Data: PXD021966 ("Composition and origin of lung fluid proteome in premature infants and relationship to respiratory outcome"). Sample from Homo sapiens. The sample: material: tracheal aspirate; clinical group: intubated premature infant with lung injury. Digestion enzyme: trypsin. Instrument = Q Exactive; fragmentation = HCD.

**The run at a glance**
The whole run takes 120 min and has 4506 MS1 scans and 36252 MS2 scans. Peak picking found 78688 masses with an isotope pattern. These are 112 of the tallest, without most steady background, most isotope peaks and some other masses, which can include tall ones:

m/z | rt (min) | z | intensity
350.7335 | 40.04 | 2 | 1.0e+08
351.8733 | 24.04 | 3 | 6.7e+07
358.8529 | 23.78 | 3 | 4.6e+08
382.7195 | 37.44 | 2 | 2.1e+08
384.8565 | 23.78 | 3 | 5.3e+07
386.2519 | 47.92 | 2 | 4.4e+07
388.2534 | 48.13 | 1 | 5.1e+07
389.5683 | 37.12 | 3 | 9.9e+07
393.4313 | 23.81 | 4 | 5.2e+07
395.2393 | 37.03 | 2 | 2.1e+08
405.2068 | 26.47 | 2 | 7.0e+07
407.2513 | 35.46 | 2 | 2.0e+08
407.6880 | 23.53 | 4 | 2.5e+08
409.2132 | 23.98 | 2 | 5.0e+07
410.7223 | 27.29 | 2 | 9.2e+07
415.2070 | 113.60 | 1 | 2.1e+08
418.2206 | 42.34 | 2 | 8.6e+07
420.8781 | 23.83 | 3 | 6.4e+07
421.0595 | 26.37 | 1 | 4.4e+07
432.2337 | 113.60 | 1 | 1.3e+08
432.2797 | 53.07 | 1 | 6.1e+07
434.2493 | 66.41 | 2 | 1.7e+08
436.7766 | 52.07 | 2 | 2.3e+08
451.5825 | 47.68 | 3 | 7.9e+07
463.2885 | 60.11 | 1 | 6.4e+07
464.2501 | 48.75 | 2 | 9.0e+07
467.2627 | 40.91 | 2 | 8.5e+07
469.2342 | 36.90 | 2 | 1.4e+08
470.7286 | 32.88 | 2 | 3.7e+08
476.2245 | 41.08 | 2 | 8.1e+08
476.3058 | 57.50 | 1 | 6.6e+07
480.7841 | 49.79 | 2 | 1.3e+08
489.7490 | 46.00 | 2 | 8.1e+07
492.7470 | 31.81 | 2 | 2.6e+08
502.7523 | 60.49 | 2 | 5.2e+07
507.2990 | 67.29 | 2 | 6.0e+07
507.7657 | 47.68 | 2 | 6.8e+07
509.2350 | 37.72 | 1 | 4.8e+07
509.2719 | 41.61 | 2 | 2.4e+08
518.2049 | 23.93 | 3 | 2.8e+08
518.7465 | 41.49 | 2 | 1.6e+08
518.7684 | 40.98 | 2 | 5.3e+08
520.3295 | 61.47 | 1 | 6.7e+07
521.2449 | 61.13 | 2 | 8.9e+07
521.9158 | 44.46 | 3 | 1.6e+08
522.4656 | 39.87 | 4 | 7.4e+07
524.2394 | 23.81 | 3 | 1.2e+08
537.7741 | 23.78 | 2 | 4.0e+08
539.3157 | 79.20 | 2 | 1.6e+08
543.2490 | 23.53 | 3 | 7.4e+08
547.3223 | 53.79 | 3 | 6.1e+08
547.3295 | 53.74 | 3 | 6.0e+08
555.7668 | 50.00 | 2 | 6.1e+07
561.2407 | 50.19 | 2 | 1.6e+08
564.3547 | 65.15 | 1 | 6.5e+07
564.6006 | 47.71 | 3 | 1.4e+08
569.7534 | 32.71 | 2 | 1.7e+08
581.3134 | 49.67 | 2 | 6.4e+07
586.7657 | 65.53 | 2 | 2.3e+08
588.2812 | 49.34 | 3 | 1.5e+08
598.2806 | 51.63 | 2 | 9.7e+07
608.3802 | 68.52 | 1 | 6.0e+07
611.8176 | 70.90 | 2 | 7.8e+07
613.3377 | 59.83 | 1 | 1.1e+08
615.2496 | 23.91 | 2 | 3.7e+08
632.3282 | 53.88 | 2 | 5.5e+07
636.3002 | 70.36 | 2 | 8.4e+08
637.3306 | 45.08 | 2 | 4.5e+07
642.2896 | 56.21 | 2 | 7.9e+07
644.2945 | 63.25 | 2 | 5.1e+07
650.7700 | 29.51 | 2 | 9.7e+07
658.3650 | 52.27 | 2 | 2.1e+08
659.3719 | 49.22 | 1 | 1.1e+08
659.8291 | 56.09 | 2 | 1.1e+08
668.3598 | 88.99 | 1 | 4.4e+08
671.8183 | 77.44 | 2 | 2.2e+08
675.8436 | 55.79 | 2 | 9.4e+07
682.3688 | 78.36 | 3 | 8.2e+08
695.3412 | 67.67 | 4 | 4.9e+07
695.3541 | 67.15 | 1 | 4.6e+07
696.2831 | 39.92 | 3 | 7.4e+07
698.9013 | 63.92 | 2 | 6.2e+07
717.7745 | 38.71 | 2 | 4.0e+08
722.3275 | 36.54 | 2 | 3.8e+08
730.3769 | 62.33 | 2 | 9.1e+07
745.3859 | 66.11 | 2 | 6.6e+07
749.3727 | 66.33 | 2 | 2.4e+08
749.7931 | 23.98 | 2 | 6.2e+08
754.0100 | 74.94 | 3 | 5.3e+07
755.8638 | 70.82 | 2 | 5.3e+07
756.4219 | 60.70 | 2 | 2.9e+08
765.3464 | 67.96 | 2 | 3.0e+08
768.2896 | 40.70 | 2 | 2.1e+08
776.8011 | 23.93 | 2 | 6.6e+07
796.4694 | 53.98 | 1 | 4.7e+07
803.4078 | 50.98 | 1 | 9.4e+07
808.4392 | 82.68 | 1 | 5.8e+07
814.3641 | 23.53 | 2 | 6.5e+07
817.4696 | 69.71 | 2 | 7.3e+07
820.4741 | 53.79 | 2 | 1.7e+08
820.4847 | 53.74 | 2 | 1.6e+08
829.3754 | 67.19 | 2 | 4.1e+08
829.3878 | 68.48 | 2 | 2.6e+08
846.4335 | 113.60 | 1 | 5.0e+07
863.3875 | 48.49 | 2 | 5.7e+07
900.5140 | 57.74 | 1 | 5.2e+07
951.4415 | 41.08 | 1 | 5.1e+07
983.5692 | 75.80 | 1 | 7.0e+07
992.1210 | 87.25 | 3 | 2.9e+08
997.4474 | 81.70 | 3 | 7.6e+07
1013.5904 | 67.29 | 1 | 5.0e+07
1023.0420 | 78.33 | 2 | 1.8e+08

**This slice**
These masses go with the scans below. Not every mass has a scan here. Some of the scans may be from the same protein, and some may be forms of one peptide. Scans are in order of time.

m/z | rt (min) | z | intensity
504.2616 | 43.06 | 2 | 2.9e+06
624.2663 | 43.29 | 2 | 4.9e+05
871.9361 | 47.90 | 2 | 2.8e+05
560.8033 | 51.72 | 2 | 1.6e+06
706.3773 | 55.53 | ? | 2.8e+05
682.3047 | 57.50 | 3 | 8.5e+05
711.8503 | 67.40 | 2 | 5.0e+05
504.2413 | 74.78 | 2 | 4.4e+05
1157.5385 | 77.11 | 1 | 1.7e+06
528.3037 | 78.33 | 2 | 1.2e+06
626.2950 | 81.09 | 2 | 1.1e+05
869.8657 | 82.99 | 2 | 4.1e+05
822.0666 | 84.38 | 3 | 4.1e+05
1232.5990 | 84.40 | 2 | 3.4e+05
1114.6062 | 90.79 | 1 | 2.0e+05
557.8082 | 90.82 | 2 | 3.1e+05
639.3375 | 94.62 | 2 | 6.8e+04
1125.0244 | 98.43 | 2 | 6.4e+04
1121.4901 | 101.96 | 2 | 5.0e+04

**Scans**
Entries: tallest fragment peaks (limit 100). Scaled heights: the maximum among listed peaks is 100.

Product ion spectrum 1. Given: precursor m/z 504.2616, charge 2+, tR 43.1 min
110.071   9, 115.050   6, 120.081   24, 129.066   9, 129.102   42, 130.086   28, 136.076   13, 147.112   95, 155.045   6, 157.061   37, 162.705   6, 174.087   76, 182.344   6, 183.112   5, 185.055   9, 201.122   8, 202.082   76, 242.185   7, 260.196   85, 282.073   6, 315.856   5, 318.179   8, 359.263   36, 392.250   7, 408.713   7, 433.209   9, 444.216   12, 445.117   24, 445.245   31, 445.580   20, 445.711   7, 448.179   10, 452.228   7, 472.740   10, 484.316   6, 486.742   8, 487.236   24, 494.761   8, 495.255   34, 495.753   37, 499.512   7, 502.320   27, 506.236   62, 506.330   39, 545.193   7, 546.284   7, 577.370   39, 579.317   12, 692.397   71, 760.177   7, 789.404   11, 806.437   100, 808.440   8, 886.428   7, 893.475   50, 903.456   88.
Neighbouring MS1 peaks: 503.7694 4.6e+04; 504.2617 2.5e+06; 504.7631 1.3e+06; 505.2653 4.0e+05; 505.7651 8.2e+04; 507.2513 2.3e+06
Peak assignments: 147.112 [y1+], 260.196 [y2+], 359.263 [y3+], 506.330 [y4+], 577.370 [y5+], 692.397 [y6+], 806.437 [y7+], 893.475 [y8+], 202.082 [b2+], 129.102 [y1-H2O+], 130.086 [y1-NH3+], 242.185 [y2-H2O+], 185.055 [b2-NH3+], 174.087 [a2+], 495.255 [precursor-H2O++], 495.753 [precursor-NH3++], 318.179 [int. AFV], 433.209 [int. DAFV], 448.179 [int. NDAF], 120.081 [imm(F)]
Proposed sequence: NSNDAFVLK - near certain, 99%
Source protein: Gelsolin (GSN, P06396)

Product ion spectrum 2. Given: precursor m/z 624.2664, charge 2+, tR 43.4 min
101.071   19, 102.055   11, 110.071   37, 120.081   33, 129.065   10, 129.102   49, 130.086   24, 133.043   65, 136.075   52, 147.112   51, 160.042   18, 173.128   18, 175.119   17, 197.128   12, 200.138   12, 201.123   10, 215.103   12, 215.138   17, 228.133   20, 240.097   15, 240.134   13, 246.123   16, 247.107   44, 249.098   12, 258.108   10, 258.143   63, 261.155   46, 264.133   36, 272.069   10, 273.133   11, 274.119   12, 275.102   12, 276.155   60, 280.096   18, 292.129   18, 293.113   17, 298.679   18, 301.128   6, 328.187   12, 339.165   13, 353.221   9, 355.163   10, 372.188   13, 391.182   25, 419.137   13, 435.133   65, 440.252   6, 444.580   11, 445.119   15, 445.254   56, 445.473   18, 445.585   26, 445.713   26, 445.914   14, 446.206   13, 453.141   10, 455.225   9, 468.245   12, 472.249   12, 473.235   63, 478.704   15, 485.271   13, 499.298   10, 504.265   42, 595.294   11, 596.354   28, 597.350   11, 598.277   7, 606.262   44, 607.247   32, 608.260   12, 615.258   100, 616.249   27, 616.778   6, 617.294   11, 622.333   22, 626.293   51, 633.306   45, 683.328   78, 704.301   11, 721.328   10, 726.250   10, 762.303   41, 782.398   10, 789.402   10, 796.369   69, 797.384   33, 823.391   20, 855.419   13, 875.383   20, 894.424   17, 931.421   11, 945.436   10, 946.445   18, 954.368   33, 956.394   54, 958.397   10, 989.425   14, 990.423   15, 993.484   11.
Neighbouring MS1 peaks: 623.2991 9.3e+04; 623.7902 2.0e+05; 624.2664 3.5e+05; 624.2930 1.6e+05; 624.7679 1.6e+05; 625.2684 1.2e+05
Peak assignments: 147.112 [y1+], 276.155 [y2+], 391.182 [y3+], 504.265 [y4+], 633.306 [y5+], 796.369 [y6+], 956.394 [y7+], 478.704 [y7++], 292.129 [b2+], 129.102 [y1-H2O+], 130.086 [y1-NH3+], 258.143 [y2-H2O+], 274.119 [b2-H2O+], 275.102 [b2-NH3+], 435.133 [b3-NH3+], 726.250 [b5-H2O+], 954.368 [b7-H2O+], 101.071 [a1+], 264.133 [a2+], 615.258 [precursor-H2O++], 453.141 [int. C[+57.0215]YE], 102.055 [imm(E)], 133.043 [imm(C(cam))], 136.075 [imm(Y)]
Proposed sequence: QYC[+57.0215]YELDEK - near certain, 99%
Source protein: Vitronectin (VTN, P04004)

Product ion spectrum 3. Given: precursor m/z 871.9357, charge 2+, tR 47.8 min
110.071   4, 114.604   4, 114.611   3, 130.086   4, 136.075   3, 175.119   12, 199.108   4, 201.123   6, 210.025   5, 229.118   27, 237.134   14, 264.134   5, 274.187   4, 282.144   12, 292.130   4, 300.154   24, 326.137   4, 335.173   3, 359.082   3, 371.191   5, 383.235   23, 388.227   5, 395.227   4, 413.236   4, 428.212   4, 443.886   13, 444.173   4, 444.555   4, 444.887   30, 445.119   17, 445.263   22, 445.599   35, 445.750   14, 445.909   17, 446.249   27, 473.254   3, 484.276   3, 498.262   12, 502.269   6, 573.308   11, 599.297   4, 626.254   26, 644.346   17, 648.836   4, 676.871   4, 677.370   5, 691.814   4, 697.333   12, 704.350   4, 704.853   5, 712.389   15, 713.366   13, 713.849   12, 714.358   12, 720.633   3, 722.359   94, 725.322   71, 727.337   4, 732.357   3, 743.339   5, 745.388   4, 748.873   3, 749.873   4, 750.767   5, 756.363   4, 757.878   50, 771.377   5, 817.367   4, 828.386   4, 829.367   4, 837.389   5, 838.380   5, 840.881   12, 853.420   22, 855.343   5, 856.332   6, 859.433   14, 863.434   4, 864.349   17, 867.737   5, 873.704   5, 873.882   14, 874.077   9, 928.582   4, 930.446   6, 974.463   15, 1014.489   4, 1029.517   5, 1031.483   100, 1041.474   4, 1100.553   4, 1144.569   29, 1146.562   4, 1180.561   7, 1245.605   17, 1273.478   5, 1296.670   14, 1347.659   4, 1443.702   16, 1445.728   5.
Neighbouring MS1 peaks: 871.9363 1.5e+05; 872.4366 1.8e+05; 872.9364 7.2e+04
Peak assignments: 175.119 [y1+], 274.187 [y2+], 388.227 [y3+], 502.269 [y4+], 573.308 [y5+], 644.346 [y6+], 745.388 [y7+], 859.433 [y8+], 974.463 [y9+], 1031.483 [y10+], 1144.569 [y11+], 1245.605 [y12+], 1443.702 [y14+], 722.359 [y14++], 757.878 [y15++], 229.118 [b2+], 300.154 [b3+], 498.262 [b5+], 599.297 [b6+], 712.389 [b7+], 713.366 [y14-H2O++], 713.849 [y14-NH3++], 748.873 [y15-H2O++], 282.144 [b3-H2O+], 201.123 [a2+], 863.434 [precursor-NH3++], 199.108 [int. PT], 371.191 [int. APTT], 413.236 [int. PTTL]
Proposed sequence: VEAPTTLGDNTAANNVR - near certain, 99%
Source protein: Vitelline membrane outer layer protein 1 homolog (VMO1, Q7Z5L0)

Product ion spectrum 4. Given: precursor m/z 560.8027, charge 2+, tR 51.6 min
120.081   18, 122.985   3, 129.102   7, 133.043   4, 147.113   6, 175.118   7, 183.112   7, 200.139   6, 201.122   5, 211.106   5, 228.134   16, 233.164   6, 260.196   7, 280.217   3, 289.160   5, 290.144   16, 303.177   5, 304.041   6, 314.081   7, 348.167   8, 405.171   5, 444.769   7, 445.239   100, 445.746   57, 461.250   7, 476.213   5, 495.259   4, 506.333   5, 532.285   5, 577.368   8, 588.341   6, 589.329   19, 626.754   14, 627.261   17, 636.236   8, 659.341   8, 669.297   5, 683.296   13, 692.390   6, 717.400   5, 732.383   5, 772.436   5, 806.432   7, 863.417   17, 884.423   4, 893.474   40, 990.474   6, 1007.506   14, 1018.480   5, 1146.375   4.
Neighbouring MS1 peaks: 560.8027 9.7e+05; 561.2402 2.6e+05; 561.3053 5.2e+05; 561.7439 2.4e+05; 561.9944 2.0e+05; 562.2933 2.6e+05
Relative to scan 1, the neutral mass is about 113.08 Da heavier. Recurring here: that scan's y1+, y2+, y4+, y5+, y6+, y7+ and y8+.
Peak assignments: 147.113 [y1+], 260.196 [y2+], 506.333 [y4+], 577.368 [y5+], 692.390 [y6+], 806.432 [y7+], 893.474 [y8+], 1007.506 [y9+], 228.134 [b2+], 129.102 [y1-H2O+], 990.474 [y9-NH3+], 495.259 [y9-H2O++], 211.106 [b2-NH3+], 200.139 [a2+], 120.081 [imm(F)]
Proposed sequence: LNSNDAFVLK - near certain, 99%
Source protein: Gelsolin (GSN, P06396)

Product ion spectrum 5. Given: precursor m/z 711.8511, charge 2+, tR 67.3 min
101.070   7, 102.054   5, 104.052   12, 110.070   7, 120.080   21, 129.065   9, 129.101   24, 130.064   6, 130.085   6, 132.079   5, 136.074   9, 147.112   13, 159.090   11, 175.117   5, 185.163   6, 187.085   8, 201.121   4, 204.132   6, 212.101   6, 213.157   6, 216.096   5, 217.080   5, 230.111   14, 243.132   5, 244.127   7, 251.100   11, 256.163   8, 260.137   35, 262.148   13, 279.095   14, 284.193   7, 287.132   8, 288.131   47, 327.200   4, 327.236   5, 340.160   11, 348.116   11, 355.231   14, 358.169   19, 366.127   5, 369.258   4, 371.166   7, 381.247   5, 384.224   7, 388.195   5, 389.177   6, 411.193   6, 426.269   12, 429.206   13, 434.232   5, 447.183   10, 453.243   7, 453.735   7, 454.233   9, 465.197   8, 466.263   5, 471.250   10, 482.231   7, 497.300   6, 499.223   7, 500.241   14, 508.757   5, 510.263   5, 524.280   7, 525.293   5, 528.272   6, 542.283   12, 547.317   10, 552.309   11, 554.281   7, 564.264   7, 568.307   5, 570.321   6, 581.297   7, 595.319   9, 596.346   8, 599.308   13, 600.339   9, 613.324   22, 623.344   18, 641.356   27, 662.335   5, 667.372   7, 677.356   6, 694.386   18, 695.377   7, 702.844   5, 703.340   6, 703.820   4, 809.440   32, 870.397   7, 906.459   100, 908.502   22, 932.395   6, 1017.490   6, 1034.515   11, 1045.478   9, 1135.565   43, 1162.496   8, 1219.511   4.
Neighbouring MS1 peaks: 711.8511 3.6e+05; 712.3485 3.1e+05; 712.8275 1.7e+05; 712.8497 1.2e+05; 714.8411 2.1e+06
Peak assignments: 175.117 [y1+], 434.232 [y4+], 547.317 [y5+], 662.335 [y6+], 906.459 [y8+], 453.735 [y8++], 1034.515 [y9+], 1135.565 [y10+], 288.131 [b2+], 389.177 [b3+], 1017.490 [y9-NH3+], 508.757 [y9-H2O++], 371.166 [b3-H2O+], 499.223 [b4-H2O+], 260.137 [a2+], 702.844 [precursor-H2O++], 703.340 [precursor-NH3++], 101.070 [imm(Q)], 120.080 [imm(F)], 159.090 [imm(W)]
Proposed sequence: TWTQPFDLASTR - near certain, 99%
Source protein: Corticosteroid-binding globulin (SERPINA6, P08185)

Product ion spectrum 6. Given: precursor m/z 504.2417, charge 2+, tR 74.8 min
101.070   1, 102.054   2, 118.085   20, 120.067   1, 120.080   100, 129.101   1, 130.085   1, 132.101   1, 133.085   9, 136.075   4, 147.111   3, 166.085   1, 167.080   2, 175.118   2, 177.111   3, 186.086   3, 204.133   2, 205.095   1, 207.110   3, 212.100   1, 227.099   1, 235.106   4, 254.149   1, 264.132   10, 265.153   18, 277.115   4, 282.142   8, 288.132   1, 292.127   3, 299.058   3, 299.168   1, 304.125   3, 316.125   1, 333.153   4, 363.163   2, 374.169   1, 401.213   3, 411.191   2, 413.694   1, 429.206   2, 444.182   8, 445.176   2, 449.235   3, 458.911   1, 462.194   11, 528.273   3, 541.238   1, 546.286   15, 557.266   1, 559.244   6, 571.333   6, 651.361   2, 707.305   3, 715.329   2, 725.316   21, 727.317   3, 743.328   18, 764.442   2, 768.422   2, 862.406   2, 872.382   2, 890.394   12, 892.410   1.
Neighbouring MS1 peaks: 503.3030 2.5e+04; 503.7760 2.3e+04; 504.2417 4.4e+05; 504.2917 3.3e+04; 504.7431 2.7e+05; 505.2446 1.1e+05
Peak assignments: 118.085 [y1+], 265.153 [y2+], 449.235 [y4+], 546.286 [y5+], 186.086 [b2+], 333.153 [b3+], 462.194 [b4+], 559.244 [b5+], 743.328 [b7+], 890.394 [b8+], 528.273 [y5-H2O+], 316.125 [b3-NH3+], 444.182 [b4-H2O+], 541.238 [b5-H2O+], 725.316 [b7-H2O+], 872.382 [b8-H2O+], 101.070 [a1+], 862.406 [a8+], 205.095 [int. GF], 207.110 [int. SF-CO], 227.099 [int. EP], 235.106 [int. SF], 264.132 [int. PPS-H2O], 277.115 [int. FE], 282.142 [int. PPS], 374.169 [int. FEP], 429.206 [int. PPSF], 102.054 [imm(E)], 120.080 [imm(F)]
Proposed sequence: QGFEPPSFV - near certain, 99%
Source protein: Gelsolin (GSN, P06396)

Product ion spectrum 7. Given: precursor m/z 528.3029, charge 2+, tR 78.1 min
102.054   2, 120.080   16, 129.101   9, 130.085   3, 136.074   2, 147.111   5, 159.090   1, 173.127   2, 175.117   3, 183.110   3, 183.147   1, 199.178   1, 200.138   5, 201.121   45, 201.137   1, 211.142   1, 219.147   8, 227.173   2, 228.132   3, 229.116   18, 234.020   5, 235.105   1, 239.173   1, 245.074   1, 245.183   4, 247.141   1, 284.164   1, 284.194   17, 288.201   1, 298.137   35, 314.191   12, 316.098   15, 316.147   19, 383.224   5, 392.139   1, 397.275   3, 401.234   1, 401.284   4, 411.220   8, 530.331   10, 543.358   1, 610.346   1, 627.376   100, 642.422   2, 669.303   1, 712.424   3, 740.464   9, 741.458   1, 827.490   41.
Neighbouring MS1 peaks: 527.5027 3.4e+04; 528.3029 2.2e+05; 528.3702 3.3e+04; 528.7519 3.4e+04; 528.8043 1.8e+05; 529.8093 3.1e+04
Peak assignments: 175.117 [y1+], 288.201 [y2+], 401.284 [y3+], 627.376 [y5+], 314.191 [y5++], 740.464 [y6+], 827.490 [y7+], 229.116 [b2+], 316.147 [b3+], 610.346 [y5-NH3+], 298.137 [b3-H2O+], 411.220 [b4-H2O+], 201.121 [a2+], 183.147 [int. IP-CO], 199.178 [int. LL-CO], 211.142 [int. IP], 227.173 [int. LL], 102.054 [imm(E)]
Proposed sequence: DLSIPELLR - near certain, 99%
Source protein: Afamin (AFM, P43652)

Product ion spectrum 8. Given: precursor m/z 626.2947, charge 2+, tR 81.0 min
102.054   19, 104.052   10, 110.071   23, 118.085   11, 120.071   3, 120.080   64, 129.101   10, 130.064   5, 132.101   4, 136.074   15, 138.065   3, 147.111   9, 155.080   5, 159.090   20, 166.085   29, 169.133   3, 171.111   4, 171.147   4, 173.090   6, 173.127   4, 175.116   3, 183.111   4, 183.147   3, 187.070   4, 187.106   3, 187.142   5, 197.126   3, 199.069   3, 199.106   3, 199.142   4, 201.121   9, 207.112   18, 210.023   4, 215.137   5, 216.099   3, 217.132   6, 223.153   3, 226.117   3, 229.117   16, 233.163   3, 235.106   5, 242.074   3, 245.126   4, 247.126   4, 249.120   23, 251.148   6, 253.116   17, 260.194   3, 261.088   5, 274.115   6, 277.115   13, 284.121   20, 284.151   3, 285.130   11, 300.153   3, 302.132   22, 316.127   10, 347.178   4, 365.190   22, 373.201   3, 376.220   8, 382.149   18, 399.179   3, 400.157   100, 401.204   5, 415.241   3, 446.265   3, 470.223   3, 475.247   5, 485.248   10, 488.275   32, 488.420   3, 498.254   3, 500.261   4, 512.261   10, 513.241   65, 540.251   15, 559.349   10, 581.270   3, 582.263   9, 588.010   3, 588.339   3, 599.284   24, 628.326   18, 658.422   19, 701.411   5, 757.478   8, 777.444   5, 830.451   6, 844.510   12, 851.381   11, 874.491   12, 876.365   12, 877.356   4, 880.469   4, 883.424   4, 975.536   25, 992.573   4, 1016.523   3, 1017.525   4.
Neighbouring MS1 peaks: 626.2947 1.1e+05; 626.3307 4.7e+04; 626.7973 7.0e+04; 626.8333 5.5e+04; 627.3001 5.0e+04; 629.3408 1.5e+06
Peak assignments: 166.085 [y1+], 253.116 [y2+], 851.381 [y7+], 173.090 [b2+], 302.132 [b3+], 401.204 [b4+], 498.254 [b5+], 235.106 [y2-H2O+], 155.080 [b2-H2O+], 284.121 [b3-H2O+], 102.054 [imm(E)], 120.080 [imm(F)], 159.090 [imm(W)]
Proposed sequence: ATEVPVSWESF - likely, 80%
Source protein: Gelsolin (GSN, P06396), if the peptide is right

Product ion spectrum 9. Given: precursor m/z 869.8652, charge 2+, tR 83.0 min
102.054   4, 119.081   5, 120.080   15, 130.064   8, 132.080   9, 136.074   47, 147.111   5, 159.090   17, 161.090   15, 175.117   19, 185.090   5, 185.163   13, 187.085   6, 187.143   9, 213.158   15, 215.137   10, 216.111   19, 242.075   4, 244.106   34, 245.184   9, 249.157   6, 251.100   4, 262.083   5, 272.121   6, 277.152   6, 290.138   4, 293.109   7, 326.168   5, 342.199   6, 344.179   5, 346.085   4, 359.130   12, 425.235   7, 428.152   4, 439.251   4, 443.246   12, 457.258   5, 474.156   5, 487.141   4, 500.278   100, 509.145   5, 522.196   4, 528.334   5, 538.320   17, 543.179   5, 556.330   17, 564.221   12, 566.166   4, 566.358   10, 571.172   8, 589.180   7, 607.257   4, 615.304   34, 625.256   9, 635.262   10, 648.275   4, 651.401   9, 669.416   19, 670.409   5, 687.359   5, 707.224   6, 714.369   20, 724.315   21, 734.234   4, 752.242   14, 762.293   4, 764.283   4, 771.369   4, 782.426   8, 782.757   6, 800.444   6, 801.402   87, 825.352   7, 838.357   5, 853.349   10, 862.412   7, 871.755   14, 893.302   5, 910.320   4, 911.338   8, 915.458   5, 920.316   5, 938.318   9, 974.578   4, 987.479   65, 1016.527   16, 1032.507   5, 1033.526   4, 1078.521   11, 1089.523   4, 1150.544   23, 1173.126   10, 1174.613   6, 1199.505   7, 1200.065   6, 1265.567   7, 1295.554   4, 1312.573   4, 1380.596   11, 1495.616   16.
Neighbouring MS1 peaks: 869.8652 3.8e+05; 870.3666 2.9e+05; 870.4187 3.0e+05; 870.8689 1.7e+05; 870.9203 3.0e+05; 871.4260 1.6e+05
Peak assignments: 175.117 [y1+], 290.138 [y2+], 500.278 [y4+], 615.304 [y5+], 714.369 [y6+], 801.402 [y7+], 987.479 [y8+], 1150.544 [y9+], 1265.567 [y10+], 1380.596 [y11+], 1495.616 [y12+], 244.106 [b2+], 359.130 [b3+], 474.156 [b4+], 589.180 [b5+], 752.242 [b6+], 938.318 [b7+], 571.172 [b5-H2O+], 734.234 [b6-H2O+], 920.316 [b7-H2O+], 216.111 [a2+], 326.168 [int. DPL], 346.085 [int. DDD], 425.235 [int. VDPL], 509.145 [int. DDDY], 136.074 [imm(Y)], 159.090 [imm(W)]
Proposed sequence: GWDDDYWSVDPLDR - near certain, 99%
Source protein: Gelsolin (GSN, P06396)

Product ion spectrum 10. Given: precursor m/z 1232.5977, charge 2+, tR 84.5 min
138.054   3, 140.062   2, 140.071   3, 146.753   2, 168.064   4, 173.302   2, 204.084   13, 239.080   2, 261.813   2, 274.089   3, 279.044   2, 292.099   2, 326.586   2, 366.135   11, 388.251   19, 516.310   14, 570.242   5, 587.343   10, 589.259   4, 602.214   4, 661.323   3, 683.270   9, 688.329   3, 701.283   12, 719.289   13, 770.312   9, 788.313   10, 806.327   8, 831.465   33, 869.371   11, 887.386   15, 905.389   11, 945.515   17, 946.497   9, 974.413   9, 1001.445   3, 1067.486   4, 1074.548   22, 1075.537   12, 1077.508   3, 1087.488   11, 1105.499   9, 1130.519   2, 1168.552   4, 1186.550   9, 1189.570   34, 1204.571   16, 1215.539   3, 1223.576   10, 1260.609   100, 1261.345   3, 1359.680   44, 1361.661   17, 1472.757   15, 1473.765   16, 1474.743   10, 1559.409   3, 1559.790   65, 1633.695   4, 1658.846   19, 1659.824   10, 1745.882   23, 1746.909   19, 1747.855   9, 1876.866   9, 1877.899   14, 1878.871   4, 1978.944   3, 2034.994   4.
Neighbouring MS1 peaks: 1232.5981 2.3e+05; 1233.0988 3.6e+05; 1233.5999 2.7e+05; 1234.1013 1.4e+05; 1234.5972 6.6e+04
Peak assignments: 388.251 [y4+], 516.310 [y5+], 587.343 [y6+], 831.465 [y8+], 945.515 [y9+], 1074.548 [y10+], 1189.570 [y11+], 1260.609 [y12+], 1359.680 [y13+], 1472.757 [y14+], 1559.790 [y15+], 1658.846 [y16+], 1745.882 [y17+], 2034.994 [y20+], 719.289 [b8+], 806.327 [b9+], 905.389 [b10+], 1105.499 [b12+], 1204.571 [b13+], 1633.695 [b17+], 1130.519 [y23-H2O++], 570.242 [b7-H2O+], 701.283 [b8-H2O+], 788.313 [b9-H2O+], 887.386 [b10-H2O+], 974.413 [b11-H2O+], 1087.488 [b12-H2O+], 1186.550 [b13-H2O+], 1077.508 [a12+], 1223.576 [precursor-H2O++], 1473.765 [y14+ isotope]
Proposed sequence: VSN[+0.9840]GAGTMSVSLVADENPFAQGALK - very likely, 90%
Source protein: Gelsolin (GSN, P06396)

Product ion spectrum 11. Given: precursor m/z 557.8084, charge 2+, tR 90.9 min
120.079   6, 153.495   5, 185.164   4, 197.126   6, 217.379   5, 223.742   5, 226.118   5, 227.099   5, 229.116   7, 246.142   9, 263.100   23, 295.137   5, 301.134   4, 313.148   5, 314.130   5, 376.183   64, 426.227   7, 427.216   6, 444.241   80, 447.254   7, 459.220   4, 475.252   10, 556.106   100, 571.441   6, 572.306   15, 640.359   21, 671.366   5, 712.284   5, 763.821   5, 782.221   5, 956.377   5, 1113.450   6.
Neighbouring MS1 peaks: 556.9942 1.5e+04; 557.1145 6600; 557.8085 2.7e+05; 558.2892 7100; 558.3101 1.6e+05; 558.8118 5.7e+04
Peak assignments: 246.142 [y2+], 444.241 [y4+], 640.359 [y6+], 263.100 [b2+], 376.183 [b3+], 475.252 [b4+], 572.306 [b5+], 671.366 [b6+], 229.116 [y2-NH3+], 426.227 [y4-H2O+], 427.216 [y4-NH3+], 447.254 [a4+], 197.126 [int. VP], 295.137 [int. PTN-H2O], 313.148 [int. PTN], 120.079 [imm(F)]
Proposed sequence: FDLVPVPTNL - near certain, 99%
Source protein: Gelsolin (GSN, P06396)

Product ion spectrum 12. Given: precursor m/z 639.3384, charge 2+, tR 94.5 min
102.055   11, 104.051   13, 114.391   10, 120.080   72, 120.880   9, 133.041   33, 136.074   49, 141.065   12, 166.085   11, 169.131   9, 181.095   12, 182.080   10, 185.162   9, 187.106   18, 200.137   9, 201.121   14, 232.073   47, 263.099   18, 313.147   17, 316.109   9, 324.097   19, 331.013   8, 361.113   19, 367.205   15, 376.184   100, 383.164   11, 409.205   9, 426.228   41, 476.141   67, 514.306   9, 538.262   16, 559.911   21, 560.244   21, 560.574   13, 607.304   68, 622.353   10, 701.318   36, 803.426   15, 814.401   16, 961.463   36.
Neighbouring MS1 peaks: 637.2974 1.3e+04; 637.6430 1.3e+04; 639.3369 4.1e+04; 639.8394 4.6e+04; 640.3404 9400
Against scan 11, the neutral mass is about 163.06 Da heavier. Shared peaks include scan 11's b2+ and b3+. Shifted by that mass: that scan's y2+ to 409.205 (y3+ here), y4+ to 607.304 (y5+ here), y6+ to 803.426 (y7+ here).
Peak assignments: 182.080 [y1+], 409.205 [y3+], 607.304 [y5+], 803.426 [y7+], 263.099 [b2+], 376.184 [b3+], 313.147 [int. PTN], 426.228 [int. PTNL], 622.353 [int. PVPTNL], 120.080 [imm(F)], 136.074 [imm(Y)]
Proposed sequence: FDLVPVPTNLY - near certain, 99%
Source protein: Gelsolin (GSN, P06396)

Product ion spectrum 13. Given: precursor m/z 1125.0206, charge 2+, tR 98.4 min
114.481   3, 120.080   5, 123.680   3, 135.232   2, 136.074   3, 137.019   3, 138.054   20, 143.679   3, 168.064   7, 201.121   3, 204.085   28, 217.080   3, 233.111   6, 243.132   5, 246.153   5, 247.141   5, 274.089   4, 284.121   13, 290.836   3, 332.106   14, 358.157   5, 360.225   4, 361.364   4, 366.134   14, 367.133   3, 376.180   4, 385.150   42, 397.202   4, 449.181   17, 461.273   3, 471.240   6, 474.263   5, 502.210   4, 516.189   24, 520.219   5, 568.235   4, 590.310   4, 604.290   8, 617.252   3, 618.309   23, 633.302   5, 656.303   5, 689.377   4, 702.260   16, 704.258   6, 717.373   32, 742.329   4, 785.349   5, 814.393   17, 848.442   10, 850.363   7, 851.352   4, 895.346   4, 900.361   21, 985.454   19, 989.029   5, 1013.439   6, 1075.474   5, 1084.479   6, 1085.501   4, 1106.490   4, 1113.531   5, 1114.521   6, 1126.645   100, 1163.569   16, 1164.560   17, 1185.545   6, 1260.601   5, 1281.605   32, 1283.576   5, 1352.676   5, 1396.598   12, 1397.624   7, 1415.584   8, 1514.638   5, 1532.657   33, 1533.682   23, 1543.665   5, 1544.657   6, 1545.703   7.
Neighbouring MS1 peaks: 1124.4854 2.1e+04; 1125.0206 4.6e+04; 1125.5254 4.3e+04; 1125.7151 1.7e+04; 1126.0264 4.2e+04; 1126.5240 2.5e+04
Peak assignments: 233.111 [y2+], 449.181 [y4+], 520.219 [y5+], 633.302 [y6+], 1532.657 [y14+], 247.141 [b2+], 360.225 [b3+], 618.309 [b5+], 717.373 [b6+], 502.210 [y5-H2O+], 1514.638 [y14-H2O+], 590.310 [a5+], 689.377 [a6+], 120.080 [imm(F)]
Proposed sequence: FVIEEVPGELMQEDLATDDV - very likely, 90%
Source protein: Gelsolin (GSN, P06396)

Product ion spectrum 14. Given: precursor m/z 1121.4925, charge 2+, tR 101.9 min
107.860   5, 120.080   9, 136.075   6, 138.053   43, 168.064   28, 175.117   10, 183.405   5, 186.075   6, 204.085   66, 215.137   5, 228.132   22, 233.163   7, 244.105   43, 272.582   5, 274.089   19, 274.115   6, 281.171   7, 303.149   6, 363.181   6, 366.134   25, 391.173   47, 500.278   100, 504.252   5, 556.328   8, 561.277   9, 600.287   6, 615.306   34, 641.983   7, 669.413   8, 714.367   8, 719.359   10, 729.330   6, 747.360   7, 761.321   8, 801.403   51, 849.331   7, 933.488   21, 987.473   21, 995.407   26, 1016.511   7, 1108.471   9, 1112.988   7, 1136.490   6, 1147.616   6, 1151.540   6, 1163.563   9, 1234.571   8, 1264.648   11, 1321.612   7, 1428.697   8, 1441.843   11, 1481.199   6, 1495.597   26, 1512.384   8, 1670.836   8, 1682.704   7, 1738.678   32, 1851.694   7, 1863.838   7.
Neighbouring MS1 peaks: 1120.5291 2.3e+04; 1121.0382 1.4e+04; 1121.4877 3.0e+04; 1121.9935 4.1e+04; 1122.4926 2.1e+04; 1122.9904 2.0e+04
Relative to scan 9, the neutral mass is about 503.25 Da heavier. Recurring here: scan 9's b2+, y1+, y4+, y5+, y6+, y7+, y8+ and y12+.
Peak assignments: 175.117 [y1+], 500.278 [y4+], 615.306 [y5+], 714.367 [y6+], 801.403 [y7+], 987.473 [y8+], 1495.597 [y12+], 244.105 [b2+], 391.173 [b3+], 504.252 [b4+], 561.277 [b5+], 747.360 [b6+], 363.181 [a3+], 719.359 [a6+], 1112.988 [precursor-NH3++], 120.080 [imm(F)], 136.075 [imm(Y)]
Proposed sequence: GWFLGWDDDYWSVDPLDR - near certain, 99%
Source protein: Gelsolin (GSN, P06396)

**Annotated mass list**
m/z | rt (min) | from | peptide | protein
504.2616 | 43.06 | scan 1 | NSNDAFVLK | GSN
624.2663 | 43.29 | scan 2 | QYC[+57.0215]YELDEK | VTN
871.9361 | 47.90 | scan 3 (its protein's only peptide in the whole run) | VEAPTTLGDNTAANNVR | VMO1 (rests on one peptide)
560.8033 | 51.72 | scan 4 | LNSNDAFVLK | GSN
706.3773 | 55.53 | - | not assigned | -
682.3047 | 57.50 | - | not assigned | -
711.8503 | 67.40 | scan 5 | TWTQPFDLASTR | SERPINA6
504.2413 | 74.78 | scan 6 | QGFEPPSFV | GSN
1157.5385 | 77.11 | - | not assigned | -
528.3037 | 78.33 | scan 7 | DLSIPELLR | AFM
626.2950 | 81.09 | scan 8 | ATEVPVSWESF (uncertain) | GSN, if the peptide is right
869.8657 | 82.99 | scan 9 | GWDDDYWSVDPLDR | GSN
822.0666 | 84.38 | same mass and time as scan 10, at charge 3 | VSN[+0.9840]GAGTMSVSLVADENPFAQGALK | GSN
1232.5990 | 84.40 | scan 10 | VSN[+0.9840]GAGTMSVSLVADENPFAQGALK | GSN
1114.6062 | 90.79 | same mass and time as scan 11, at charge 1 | FDLVPVPTNL | GSN
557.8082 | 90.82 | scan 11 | FDLVPVPTNL | GSN
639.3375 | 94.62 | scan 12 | FDLVPVPTNLY | GSN
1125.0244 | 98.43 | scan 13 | FVIEEVPGELMQEDLATDDV | GSN
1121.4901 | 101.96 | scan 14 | GWFLGWDDDYWSVDPLDR | GSN

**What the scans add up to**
- Scans 1, 4, 6, 9, 10, 11, 12, 13 and 14: 9 peptides of Gelsolin (GSN, P06396). These scans cover residues 76-86, 303-327, 588-597, 679-698 and 749-775 of its 782 residues. Scan 8 may belong here too.